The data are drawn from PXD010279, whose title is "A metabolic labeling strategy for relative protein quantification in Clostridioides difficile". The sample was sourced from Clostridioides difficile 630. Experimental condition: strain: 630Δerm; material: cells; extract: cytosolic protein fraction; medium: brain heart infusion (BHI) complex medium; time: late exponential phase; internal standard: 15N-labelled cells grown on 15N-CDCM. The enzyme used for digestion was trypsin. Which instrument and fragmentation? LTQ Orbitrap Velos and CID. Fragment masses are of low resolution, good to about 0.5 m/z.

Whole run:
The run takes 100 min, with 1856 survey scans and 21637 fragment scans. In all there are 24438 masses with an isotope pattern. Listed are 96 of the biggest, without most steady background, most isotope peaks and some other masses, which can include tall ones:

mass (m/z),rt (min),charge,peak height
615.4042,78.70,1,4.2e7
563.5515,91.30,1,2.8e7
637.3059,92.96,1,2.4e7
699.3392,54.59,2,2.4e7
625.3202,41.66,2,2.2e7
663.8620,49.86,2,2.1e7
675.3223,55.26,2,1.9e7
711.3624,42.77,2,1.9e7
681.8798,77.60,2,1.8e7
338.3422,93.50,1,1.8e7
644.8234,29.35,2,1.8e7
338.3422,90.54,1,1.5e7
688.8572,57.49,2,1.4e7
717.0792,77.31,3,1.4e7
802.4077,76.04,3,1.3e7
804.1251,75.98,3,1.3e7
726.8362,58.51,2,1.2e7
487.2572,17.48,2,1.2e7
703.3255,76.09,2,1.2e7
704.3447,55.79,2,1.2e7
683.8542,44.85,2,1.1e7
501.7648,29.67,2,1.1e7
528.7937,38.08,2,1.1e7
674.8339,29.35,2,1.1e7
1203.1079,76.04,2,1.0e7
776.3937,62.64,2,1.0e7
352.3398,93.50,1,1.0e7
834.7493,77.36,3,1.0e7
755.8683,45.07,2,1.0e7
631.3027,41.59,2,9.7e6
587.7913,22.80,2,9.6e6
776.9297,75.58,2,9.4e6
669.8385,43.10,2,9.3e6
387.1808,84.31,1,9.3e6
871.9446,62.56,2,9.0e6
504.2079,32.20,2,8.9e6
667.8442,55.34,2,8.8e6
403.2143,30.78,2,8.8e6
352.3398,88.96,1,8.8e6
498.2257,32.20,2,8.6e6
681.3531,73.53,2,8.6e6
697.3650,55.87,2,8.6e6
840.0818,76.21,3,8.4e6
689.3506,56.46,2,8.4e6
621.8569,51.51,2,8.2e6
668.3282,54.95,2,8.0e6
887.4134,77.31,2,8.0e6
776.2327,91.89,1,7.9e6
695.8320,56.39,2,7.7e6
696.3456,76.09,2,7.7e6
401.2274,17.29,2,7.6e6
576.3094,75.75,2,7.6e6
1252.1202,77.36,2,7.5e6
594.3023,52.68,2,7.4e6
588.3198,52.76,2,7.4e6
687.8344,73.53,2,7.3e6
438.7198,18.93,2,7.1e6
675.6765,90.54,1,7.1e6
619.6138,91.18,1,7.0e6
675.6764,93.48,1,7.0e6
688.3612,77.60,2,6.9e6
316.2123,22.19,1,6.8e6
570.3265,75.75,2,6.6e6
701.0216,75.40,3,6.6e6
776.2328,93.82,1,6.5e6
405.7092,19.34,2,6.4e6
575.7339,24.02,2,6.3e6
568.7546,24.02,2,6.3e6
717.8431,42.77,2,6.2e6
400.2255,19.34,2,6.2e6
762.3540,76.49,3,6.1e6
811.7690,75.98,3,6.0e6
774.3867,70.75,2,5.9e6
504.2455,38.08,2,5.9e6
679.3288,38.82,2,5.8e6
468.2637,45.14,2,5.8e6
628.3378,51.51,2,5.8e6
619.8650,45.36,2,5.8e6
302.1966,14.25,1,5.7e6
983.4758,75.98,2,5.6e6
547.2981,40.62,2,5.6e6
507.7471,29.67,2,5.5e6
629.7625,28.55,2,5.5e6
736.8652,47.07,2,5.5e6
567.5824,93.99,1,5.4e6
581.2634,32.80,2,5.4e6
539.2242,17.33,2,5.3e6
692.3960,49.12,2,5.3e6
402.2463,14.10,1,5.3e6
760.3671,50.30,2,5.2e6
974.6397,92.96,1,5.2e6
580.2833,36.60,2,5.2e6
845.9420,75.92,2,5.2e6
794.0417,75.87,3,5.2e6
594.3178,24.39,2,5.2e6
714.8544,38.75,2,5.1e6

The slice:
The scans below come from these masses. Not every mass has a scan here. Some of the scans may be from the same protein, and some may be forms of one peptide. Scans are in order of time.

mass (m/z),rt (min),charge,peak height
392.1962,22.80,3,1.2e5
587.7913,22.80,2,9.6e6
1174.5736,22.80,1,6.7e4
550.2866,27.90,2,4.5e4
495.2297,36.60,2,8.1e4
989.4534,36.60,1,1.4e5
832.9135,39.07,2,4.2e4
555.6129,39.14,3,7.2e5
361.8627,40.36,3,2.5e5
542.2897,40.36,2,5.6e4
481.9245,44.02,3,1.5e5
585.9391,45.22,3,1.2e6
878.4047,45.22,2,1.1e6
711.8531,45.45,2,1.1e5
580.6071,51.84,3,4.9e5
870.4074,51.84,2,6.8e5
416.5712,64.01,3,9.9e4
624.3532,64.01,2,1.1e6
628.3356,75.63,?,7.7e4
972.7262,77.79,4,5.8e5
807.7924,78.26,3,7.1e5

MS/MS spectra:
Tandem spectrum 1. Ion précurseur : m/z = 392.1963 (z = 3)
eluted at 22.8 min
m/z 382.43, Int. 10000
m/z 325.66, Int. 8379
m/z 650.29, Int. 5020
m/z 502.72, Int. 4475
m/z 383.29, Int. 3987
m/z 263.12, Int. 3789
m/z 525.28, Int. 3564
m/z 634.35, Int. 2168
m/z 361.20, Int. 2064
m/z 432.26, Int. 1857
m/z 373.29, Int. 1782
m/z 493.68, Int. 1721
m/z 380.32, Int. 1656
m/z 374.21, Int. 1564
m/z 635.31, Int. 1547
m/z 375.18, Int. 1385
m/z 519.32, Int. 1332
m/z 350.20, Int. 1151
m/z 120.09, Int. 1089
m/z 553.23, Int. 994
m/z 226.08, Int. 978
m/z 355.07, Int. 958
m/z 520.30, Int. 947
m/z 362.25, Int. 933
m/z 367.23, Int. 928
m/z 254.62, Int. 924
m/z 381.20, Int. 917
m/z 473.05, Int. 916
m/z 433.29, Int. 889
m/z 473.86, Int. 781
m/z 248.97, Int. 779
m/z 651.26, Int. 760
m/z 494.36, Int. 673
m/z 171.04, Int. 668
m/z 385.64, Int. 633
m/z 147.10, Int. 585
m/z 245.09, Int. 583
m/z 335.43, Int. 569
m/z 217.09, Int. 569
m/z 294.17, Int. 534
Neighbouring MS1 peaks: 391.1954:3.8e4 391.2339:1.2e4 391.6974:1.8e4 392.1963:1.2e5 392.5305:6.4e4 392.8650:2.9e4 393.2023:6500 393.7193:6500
Ion assignments: 147.10 = y1, 367.23 = y3, 248.97 = y4^2, 553.23 = y5, 650.29 = y6, 325.66 = y6^2, 502.72 = y9^2, 171.04 = b2, 525.28 = b5, 263.12 = b5^2, 350.20 = y3-NH3, 651.26 = y6 M+1
Likeliest peptide: VAPQEPGEGYK
Certainty: 0.99
From: Elongation factor G (fusA, Q18CF4)

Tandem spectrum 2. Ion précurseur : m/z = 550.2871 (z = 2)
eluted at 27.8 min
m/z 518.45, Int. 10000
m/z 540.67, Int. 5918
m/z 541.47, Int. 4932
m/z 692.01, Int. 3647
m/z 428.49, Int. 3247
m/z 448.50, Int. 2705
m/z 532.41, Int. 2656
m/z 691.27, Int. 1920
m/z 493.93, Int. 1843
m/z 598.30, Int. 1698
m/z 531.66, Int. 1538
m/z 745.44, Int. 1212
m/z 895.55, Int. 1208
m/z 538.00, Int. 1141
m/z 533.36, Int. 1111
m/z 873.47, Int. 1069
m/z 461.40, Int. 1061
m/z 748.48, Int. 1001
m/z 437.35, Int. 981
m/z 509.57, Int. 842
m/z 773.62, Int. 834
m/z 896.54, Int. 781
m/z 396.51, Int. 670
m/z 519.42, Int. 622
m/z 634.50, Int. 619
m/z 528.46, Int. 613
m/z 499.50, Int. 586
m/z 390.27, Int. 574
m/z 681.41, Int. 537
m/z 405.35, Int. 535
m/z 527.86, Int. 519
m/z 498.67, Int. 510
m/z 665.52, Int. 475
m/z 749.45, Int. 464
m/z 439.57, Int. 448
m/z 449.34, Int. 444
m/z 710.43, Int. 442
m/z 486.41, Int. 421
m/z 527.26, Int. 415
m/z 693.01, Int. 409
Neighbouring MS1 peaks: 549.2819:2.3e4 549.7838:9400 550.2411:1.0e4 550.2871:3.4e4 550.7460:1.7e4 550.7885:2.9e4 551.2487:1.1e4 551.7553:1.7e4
Ion assignments: 390.27 = y3, 461.40 = y4, 598.30 = y5, 745.44 = y6, 873.47 = y7, 437.35 = y7^2, 493.93 = y8^2, 710.43 = b6, 428.49 = y7-H2O^2
Likeliest peptide: ILQM(+15.99)HANTR
Certainty: 0.99
From: Elongation factor G (fusA, Q18CF4)

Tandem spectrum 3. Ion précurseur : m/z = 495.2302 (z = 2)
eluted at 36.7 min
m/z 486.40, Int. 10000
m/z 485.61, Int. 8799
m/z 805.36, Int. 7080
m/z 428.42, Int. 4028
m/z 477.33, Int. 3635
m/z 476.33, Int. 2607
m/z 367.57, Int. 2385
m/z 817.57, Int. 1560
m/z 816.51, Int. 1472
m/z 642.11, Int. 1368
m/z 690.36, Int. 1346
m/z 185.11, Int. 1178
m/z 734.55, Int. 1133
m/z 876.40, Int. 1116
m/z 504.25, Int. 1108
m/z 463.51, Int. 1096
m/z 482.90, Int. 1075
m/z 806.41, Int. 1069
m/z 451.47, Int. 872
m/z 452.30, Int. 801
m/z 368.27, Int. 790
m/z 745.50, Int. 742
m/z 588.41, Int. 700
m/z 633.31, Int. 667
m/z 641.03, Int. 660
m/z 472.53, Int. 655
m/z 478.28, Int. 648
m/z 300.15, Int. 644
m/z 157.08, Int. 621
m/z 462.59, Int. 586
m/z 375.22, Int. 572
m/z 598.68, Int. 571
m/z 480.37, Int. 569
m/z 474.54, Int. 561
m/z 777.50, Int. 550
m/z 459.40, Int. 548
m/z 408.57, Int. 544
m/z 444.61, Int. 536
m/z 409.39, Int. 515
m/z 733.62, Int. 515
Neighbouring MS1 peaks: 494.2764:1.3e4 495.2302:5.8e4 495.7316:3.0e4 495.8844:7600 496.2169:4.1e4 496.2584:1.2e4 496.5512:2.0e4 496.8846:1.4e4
Ion assignments: 375.22 = y3, 504.25 = y4, 633.31 = y5, 690.36 = y6, 805.36 = y7, 876.40 = y8, 185.11 = b2, 300.15 = b3, 486.40 = precursor-H2O^2, 806.41 = y7 M+1
Likeliest peptide: LADGEEAER
Certainty: 0.99
From: Elongation factor G (fusA, Q18CF4)

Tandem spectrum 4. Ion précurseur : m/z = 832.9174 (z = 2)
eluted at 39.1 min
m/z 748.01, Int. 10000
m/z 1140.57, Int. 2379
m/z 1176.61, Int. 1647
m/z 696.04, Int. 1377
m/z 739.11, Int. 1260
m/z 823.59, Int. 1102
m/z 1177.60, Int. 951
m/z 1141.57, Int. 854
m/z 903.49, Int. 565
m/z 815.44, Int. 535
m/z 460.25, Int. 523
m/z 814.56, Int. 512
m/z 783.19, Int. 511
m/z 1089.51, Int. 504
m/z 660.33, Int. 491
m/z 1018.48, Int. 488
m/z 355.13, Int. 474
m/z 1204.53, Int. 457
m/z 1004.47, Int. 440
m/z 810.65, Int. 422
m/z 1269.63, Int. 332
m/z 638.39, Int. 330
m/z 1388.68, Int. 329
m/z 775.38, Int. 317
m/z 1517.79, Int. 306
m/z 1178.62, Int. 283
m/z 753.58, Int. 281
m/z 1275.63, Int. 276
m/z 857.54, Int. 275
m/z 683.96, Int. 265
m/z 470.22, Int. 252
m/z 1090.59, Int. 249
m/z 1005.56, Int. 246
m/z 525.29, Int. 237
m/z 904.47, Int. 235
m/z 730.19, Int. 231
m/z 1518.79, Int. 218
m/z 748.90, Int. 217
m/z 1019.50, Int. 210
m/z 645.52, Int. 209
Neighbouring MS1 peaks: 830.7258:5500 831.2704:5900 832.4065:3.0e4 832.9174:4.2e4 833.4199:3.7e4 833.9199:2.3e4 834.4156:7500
Relative to scan 1, the neutral mass is about 490.25 Da heavier. Recurring here: that scan's b5. Moved by the same mass, divided by the ion's charge: that scan's y3 to 857.54 (y7 here), y6 to 1140.57 (y10 here), y9^2 to 748.01 (y13^2 here).
Ion assignments: 857.54 = y7, 1140.57 = y10, 1269.63 = y11, 748.01 = y13^2, 525.29 = b5, 739.11 = y13-H2O^2, 1275.63 = a12, 823.59 = precursor-H2O^2, 1141.57 = y10 M+1
Likeliest peptide: VAPQEPGEGYKFTNK
Certainty: 0.90
From: Elongation factor G (fusA, Q18CF4)

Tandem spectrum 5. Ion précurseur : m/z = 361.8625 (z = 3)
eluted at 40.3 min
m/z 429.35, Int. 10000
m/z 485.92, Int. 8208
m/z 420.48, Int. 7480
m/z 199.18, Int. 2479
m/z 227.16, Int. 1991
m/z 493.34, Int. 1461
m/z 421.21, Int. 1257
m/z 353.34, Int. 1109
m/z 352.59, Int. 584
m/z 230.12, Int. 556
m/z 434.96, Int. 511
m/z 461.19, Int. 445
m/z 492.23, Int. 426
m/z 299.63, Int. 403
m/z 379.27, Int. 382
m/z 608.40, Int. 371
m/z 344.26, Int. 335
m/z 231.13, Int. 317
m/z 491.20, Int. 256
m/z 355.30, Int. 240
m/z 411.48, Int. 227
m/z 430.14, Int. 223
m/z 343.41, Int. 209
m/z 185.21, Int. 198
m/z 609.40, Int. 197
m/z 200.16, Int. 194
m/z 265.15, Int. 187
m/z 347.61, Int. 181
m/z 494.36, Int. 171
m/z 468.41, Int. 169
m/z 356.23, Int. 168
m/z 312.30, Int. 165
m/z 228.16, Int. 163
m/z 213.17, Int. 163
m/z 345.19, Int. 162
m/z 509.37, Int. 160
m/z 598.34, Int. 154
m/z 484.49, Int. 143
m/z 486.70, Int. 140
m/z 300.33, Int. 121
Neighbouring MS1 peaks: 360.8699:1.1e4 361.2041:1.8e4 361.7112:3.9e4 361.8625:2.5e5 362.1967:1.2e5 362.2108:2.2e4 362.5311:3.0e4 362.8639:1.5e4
Against scan 2, the neutral mass is about 15.99 Da lighter. The peaks in common include scan 2's y4. Shifted by that mass, divided by the ion's charge: scan 2's y7^2 to 429.35, y8^2 to 485.92.
Ion assignments: 461.19 = y4, 299.63 = y5^2, 429.35 = y7^2, 485.92 = y8^2, 227.16 = b2, 355.30 = b3, 199.18 = a2
Likeliest peptide: ILQMHANTR
Certainty: 0.98
From: Elongation factor G (fusA, Q18CF4)

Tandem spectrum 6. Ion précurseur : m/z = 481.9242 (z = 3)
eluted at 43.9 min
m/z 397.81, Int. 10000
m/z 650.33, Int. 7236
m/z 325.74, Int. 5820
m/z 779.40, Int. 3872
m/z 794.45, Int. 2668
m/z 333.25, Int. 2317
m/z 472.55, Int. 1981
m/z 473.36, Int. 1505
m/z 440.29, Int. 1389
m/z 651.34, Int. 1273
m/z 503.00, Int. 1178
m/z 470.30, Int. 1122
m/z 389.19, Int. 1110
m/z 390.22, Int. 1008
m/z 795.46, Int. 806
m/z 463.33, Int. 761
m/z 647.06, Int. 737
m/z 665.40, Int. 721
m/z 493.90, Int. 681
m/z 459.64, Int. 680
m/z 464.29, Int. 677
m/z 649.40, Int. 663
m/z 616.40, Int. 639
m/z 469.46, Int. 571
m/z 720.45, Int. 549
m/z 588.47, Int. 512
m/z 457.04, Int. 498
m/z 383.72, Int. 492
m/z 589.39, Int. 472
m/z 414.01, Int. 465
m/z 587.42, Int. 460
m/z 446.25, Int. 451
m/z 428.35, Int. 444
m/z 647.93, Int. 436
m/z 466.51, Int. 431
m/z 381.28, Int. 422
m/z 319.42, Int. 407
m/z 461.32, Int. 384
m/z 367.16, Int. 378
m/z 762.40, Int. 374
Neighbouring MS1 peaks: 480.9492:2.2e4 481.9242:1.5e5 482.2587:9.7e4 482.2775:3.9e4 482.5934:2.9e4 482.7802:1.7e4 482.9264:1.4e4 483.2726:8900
Compared with scan 1, this peptide measures about 269.18 Da heavier. Shared peaks include scan 1's y3, y6, y6^2 and y9^2. Moved by the same mass, divided by the ion's charge: that scan's b2 to 440.29 (b4 here), b5 to 794.45 (b7 here), b5^2 to 397.81 (b7^2 here).
Ion assignments: 367.16 = y3, 650.33 = y6, 325.74 = y6^2, 779.40 = y7, 503.00 = y9^2, 440.29 = b4, 665.40 = b6, 333.25 = b6^2, 794.45 = b7, 397.81 = b7^2, 446.25 = b8^2, 649.40 = b12^2, 389.19 = b7-NH3^2 or b7-H2O^2, 651.34 = y6 M+1, 795.46 = b7 M+1
Likeliest peptide: IRVAPQEPGEGYK
Certainty: 0.99
From: Elongation factor G (fusA, Q18CF4)

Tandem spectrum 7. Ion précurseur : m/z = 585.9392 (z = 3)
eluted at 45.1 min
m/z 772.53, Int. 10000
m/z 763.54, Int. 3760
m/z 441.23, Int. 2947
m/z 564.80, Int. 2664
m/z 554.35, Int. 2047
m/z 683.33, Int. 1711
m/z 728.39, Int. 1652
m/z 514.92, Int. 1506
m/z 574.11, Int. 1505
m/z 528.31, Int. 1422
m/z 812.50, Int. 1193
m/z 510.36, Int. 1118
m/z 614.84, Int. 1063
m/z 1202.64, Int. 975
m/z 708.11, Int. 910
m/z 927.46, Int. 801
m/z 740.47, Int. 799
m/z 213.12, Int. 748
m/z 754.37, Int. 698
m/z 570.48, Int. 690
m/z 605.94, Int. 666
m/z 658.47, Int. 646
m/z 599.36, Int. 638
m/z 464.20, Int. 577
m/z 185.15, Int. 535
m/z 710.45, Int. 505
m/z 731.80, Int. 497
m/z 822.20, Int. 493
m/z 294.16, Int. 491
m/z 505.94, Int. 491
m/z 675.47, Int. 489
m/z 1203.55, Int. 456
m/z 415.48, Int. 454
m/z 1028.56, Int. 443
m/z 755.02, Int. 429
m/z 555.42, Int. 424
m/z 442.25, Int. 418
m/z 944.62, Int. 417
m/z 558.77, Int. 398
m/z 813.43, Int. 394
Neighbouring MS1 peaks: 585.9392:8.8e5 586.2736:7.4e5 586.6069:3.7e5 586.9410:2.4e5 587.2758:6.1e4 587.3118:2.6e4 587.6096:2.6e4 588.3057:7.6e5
Ion assignments: 294.16 = y2, 441.23 = y3, 554.35 = y4, 683.33 = y5, 812.50 = y6, 927.46 = y7, 1028.56 = y8, 514.92 = y8^2, 614.84 = y10^2, 708.11 = y12^2, 772.53 = y13^2, 213.12 = b2, 528.31 = b5, 599.36 = b6, 728.39 = b7, 415.48 = b8^2, 944.62 = b9, 1202.64 = b11, 658.47 = b12^2, 731.80 = b13^2, 505.94 = y8-H2O^2, 605.94 = y10-H2O^2, 763.54 = y13-H2O^2, 510.36 = b5-H2O, 710.45 = b7-H2O, 185.15 = a2, 442.25 = y3 M+1, 555.42 = y4 M+1, 813.43 = y6 M+1, 1203.55 = b11 M+1
Likeliest peptide: LVESVAETDEELM(+15.99)M(+15.99)K
Certainty: 0.99
From: Elongation factor G (fusA, Q18CF4)

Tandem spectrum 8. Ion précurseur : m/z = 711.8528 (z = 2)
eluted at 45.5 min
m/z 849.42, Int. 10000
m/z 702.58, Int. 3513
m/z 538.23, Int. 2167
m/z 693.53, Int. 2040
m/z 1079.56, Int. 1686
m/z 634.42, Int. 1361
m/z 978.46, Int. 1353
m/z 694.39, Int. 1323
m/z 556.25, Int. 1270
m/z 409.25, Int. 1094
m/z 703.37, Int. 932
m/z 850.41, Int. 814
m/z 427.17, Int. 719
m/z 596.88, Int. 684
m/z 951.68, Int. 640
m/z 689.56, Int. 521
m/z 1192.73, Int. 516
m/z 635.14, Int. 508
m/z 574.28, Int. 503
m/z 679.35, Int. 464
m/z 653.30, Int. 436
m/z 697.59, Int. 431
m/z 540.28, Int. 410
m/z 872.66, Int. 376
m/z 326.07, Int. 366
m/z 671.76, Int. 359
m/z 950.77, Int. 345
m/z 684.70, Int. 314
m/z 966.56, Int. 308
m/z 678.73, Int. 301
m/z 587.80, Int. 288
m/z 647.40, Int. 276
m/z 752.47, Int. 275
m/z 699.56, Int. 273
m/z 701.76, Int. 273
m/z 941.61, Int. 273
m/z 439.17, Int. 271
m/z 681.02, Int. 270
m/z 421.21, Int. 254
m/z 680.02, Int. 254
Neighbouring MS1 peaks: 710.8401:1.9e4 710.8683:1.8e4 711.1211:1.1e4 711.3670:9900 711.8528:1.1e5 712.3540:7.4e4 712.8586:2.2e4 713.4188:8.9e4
Ion assignments: 439.17 = y3, 538.23 = y4, 849.42 = y7, 978.46 = y8, 1079.56 = y9, 540.28 = y9^2, 1192.73 = y10, 596.88 = y10^2, 647.40 = y11^2, 574.28 = b5, 421.21 = y3-H2O, 587.80 = y10-H2O^2, 326.07 = b3-H2O, 427.17 = b4-H2O, 556.25 = b5-H2O, 966.56 = b9-H2O, 702.58 = precursor-H2O^2, 850.41 = y7 M+1
Likeliest peptide: ETITQ(+0.98)PVDVEYK
Certainty: 0.99
From: Elongation factor G (fusA, Q18CF4)

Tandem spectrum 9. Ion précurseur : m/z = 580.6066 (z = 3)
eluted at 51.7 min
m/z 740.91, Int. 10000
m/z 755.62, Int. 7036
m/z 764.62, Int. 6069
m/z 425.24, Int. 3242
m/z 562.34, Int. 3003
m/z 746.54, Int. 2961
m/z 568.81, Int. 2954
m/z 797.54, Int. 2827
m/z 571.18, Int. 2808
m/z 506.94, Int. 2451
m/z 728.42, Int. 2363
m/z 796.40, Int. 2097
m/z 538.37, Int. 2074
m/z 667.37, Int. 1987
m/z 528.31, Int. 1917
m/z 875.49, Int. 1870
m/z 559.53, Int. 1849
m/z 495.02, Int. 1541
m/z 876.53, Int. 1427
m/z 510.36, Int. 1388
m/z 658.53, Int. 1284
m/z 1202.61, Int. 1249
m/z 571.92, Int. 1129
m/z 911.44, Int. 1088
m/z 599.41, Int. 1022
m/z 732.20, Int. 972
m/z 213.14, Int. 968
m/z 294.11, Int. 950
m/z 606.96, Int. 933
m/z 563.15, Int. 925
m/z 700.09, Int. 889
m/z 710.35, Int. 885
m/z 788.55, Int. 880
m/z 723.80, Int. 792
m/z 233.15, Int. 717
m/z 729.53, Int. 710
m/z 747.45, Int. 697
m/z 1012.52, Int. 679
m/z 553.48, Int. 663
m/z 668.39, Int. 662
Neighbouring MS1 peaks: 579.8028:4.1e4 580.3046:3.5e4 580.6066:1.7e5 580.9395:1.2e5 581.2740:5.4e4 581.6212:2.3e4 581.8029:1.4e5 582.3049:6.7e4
Compared with scan 7, the neutral mass is about 16.00 Da lighter. The peaks in common include that scan's b5, b6, b7, b11, b12^2 and y2. Moved by the same mass, divided by the ion's charge: scan 7's b13^2 to 723.80, y3 to 425.24, y4 to 538.37, y5 to 667.37, y6 to 796.40.
Ion assignments: 294.11 = y2, 425.24 = y3, 538.37 = y4, 667.37 = y5, 796.40 = y6, 911.44 = y7, 1012.52 = y8, 506.94 = y8^2, 571.18 = y9^2, 606.96 = y10^2, 700.09 = y12^2, 764.62 = y13^2, 528.31 = b5, 599.41 = b6, 728.42 = b7, 1202.61 = b11, 658.53 = b12^2, 723.80 = b13^2, 797.54 = b14^2, 562.34 = y9-H2O^2, 755.62 = y13-H2O^2, 510.36 = b5-H2O, 788.55 = b14-H2O^2, 213.14 = b2 or y3^2, 668.39 = y5 M+1, 729.53 = b7 M+1
Likeliest peptide: LVESVAETDEELMM(+15.99)K
Certainty: 0.90
Could also be: LVESVAETDEELM(+15.99)MK, 0.05
From: Elongation factor G (fusA, Q18CF4)

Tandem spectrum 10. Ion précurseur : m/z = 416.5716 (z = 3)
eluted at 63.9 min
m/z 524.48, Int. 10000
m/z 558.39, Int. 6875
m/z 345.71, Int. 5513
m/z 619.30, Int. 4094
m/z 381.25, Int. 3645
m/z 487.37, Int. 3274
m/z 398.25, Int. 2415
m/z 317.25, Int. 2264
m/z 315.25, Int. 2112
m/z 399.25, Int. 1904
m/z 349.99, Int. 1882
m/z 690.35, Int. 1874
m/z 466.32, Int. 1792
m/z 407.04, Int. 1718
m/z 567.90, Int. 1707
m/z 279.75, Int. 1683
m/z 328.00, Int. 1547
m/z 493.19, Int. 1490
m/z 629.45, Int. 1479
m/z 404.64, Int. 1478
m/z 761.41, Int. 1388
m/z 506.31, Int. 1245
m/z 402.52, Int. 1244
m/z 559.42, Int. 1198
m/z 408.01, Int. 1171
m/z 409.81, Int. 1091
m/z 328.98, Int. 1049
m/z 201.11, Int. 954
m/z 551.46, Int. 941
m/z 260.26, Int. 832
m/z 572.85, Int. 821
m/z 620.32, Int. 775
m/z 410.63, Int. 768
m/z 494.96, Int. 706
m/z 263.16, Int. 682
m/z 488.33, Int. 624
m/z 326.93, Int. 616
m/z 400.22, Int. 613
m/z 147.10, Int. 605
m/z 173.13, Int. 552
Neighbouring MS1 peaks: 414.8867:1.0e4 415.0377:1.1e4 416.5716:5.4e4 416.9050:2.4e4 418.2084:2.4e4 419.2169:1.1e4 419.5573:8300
Ion assignments: 147.10 = y1, 260.26 = y2, 317.25 = y3, 487.37 = y5, 558.39 = y6, 279.75 = y6^2, 629.45 = y7, 315.25 = y7^2, 493.19 = y11^2, 263.16 = b2, 506.31 = b5, 619.30 = b6, 690.35 = b7, 345.71 = b7^2, 761.41 = b8, 381.25 = b8^2, 466.32 = b10^2, 494.96 = b11^2, 551.46 = b12^2, 398.25 = y4-H2O, 559.42 = y6 M+1, 620.32 = b6 M+1
Likeliest peptide: VYAGDIAAAVGLK
Certainty: 0.99
From: Elongation factor G (fusA, Q18CF4)

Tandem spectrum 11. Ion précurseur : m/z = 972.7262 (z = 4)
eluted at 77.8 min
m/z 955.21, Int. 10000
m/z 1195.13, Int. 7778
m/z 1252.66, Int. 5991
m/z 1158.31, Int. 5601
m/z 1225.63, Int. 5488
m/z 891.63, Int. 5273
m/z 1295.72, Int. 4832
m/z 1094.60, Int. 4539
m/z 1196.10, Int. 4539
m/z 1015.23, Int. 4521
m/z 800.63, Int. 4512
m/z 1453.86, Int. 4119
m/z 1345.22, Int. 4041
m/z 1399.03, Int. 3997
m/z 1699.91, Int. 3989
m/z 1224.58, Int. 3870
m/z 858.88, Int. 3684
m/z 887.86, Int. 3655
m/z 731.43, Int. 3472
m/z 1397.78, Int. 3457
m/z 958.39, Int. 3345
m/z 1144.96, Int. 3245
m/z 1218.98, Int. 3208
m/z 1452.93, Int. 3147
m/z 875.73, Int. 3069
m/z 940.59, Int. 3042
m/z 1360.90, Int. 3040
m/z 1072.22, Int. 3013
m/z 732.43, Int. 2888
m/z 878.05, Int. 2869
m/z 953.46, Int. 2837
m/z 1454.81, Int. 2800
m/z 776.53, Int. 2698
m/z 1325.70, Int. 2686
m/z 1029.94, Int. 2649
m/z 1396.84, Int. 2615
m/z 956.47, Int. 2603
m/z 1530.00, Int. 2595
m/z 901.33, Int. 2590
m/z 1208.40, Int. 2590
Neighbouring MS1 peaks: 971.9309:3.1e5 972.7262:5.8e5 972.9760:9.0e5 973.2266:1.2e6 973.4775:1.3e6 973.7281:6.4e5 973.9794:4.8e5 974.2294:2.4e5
Ion assignments: 731.43 = y7, 1452.93 = y14, 800.63 = y15^2, 1208.40 = y22^2, 1397.78 = y26^2, 1094.60 = b10, 1699.91 = b16, 1015.23 = b19^2, 1144.96 = b21^2, 1218.98 = b22^2, 1530.00 = b28^2, 1029.94 = y19-H2O^2 or y19-NH3^2
Likeliest peptide: DTTTGDTLC(+71.04)DPANPIILESMEFPEPVISVAIEPSSK
Certainty: 0.60
From: Elongation factor G (fusA, Q18CF4), if the peptide is right

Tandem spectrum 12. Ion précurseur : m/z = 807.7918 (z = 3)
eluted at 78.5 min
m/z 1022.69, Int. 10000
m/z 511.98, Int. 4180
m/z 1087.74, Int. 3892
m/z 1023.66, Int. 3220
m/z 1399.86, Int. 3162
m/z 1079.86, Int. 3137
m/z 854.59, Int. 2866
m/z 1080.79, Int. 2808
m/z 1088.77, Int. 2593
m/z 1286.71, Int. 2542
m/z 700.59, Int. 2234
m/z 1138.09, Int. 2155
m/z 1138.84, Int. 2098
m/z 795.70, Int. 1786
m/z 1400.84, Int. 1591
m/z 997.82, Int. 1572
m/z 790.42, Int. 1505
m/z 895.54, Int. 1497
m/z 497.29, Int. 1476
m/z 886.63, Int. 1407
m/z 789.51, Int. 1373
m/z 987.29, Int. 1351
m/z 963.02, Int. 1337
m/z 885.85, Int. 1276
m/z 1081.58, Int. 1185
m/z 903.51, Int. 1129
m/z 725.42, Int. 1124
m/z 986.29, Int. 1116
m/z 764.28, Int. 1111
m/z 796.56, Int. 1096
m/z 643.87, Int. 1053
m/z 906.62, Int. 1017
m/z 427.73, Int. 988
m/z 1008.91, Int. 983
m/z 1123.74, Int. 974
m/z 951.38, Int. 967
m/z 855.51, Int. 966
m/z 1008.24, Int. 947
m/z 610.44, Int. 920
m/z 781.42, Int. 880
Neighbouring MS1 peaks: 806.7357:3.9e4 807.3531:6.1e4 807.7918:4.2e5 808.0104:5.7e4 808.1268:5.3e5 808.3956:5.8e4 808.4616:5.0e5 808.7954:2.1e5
Ion assignments: 854.59 = y8, 1022.69 = y10, 511.98 = y10^2, 764.28 = y14^2, 906.62 = y17^2, 963.02 = y18^2, 497.29 = b5, 610.44 = b6, 725.42 = b7, 895.54 = b9, 1123.74 = b11, 1286.71 = b12, 643.87 = b12^2, 1399.86 = b13, 700.59 = b13^2, 997.82 = b19^2, 1138.09 = b22^2, 855.51 = y8 M+1, 1023.66 = y10 M+1, 1400.84 = b13 M+1
Likeliest peptide: GVQLVIDAVLDYLPAPTDIPAIK
Certainty: 0.90
From: Elongation factor G (fusA, Q18CF4)

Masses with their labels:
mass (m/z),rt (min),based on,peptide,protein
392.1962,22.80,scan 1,VAPQEPGEGYK,fusA
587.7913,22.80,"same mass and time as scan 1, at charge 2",VAPQEPGEGYK,fusA
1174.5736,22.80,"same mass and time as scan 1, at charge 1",VAPQEPGEGYK,fusA
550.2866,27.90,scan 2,ILQM(+15.99)HANTR,fusA
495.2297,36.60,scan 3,LADGEEAER,fusA
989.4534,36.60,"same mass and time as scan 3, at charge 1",LADGEEAER,fusA
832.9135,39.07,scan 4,VAPQEPGEGYKFTNK,fusA
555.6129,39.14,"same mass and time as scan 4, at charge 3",VAPQEPGEGYKFTNK,fusA
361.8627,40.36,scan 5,ILQMHANTR,fusA
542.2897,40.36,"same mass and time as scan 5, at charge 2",ILQMHANTR,fusA
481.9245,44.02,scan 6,IRVAPQEPGEGYK,fusA
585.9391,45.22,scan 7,LVESVAETDEELM(+15.99)M(+15.99)K,fusA
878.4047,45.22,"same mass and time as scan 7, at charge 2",LVESVAETDEELM(+15.99)M(+15.99)K,fusA
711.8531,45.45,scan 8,ETITQ(+0.98)PVDVEYK,fusA
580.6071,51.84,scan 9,LVESVAETDEELMM(+15.99)K (site uncertain),fusA
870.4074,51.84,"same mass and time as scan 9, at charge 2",LVESVAETDEELMM(+15.99)K (site uncertain),fusA
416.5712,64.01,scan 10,VYAGDIAAAVGLK,fusA
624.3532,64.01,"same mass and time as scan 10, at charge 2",VYAGDIAAAVGLK,fusA
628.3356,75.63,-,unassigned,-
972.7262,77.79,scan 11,DTTTGDTLC(+71.04)DPANPIILESMEFPEPVISVAIEPSSK (uncertain),"fusA, if the peptide is right"
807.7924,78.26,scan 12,GVQLVIDAVLDYLPAPTDIPAIK,fusA

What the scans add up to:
- Scans 1, 2, 3, 4, 5, 6, 7, 8, 9, 10 and 12: 9 peptides of Elongation factor G (fusA, Q18CF4). These scans cover residues 214-228, 266-288, 291-299, 353-361, 367-379, 482-493 and 509-525 of its 688 residues. Scan 11 may belong here too.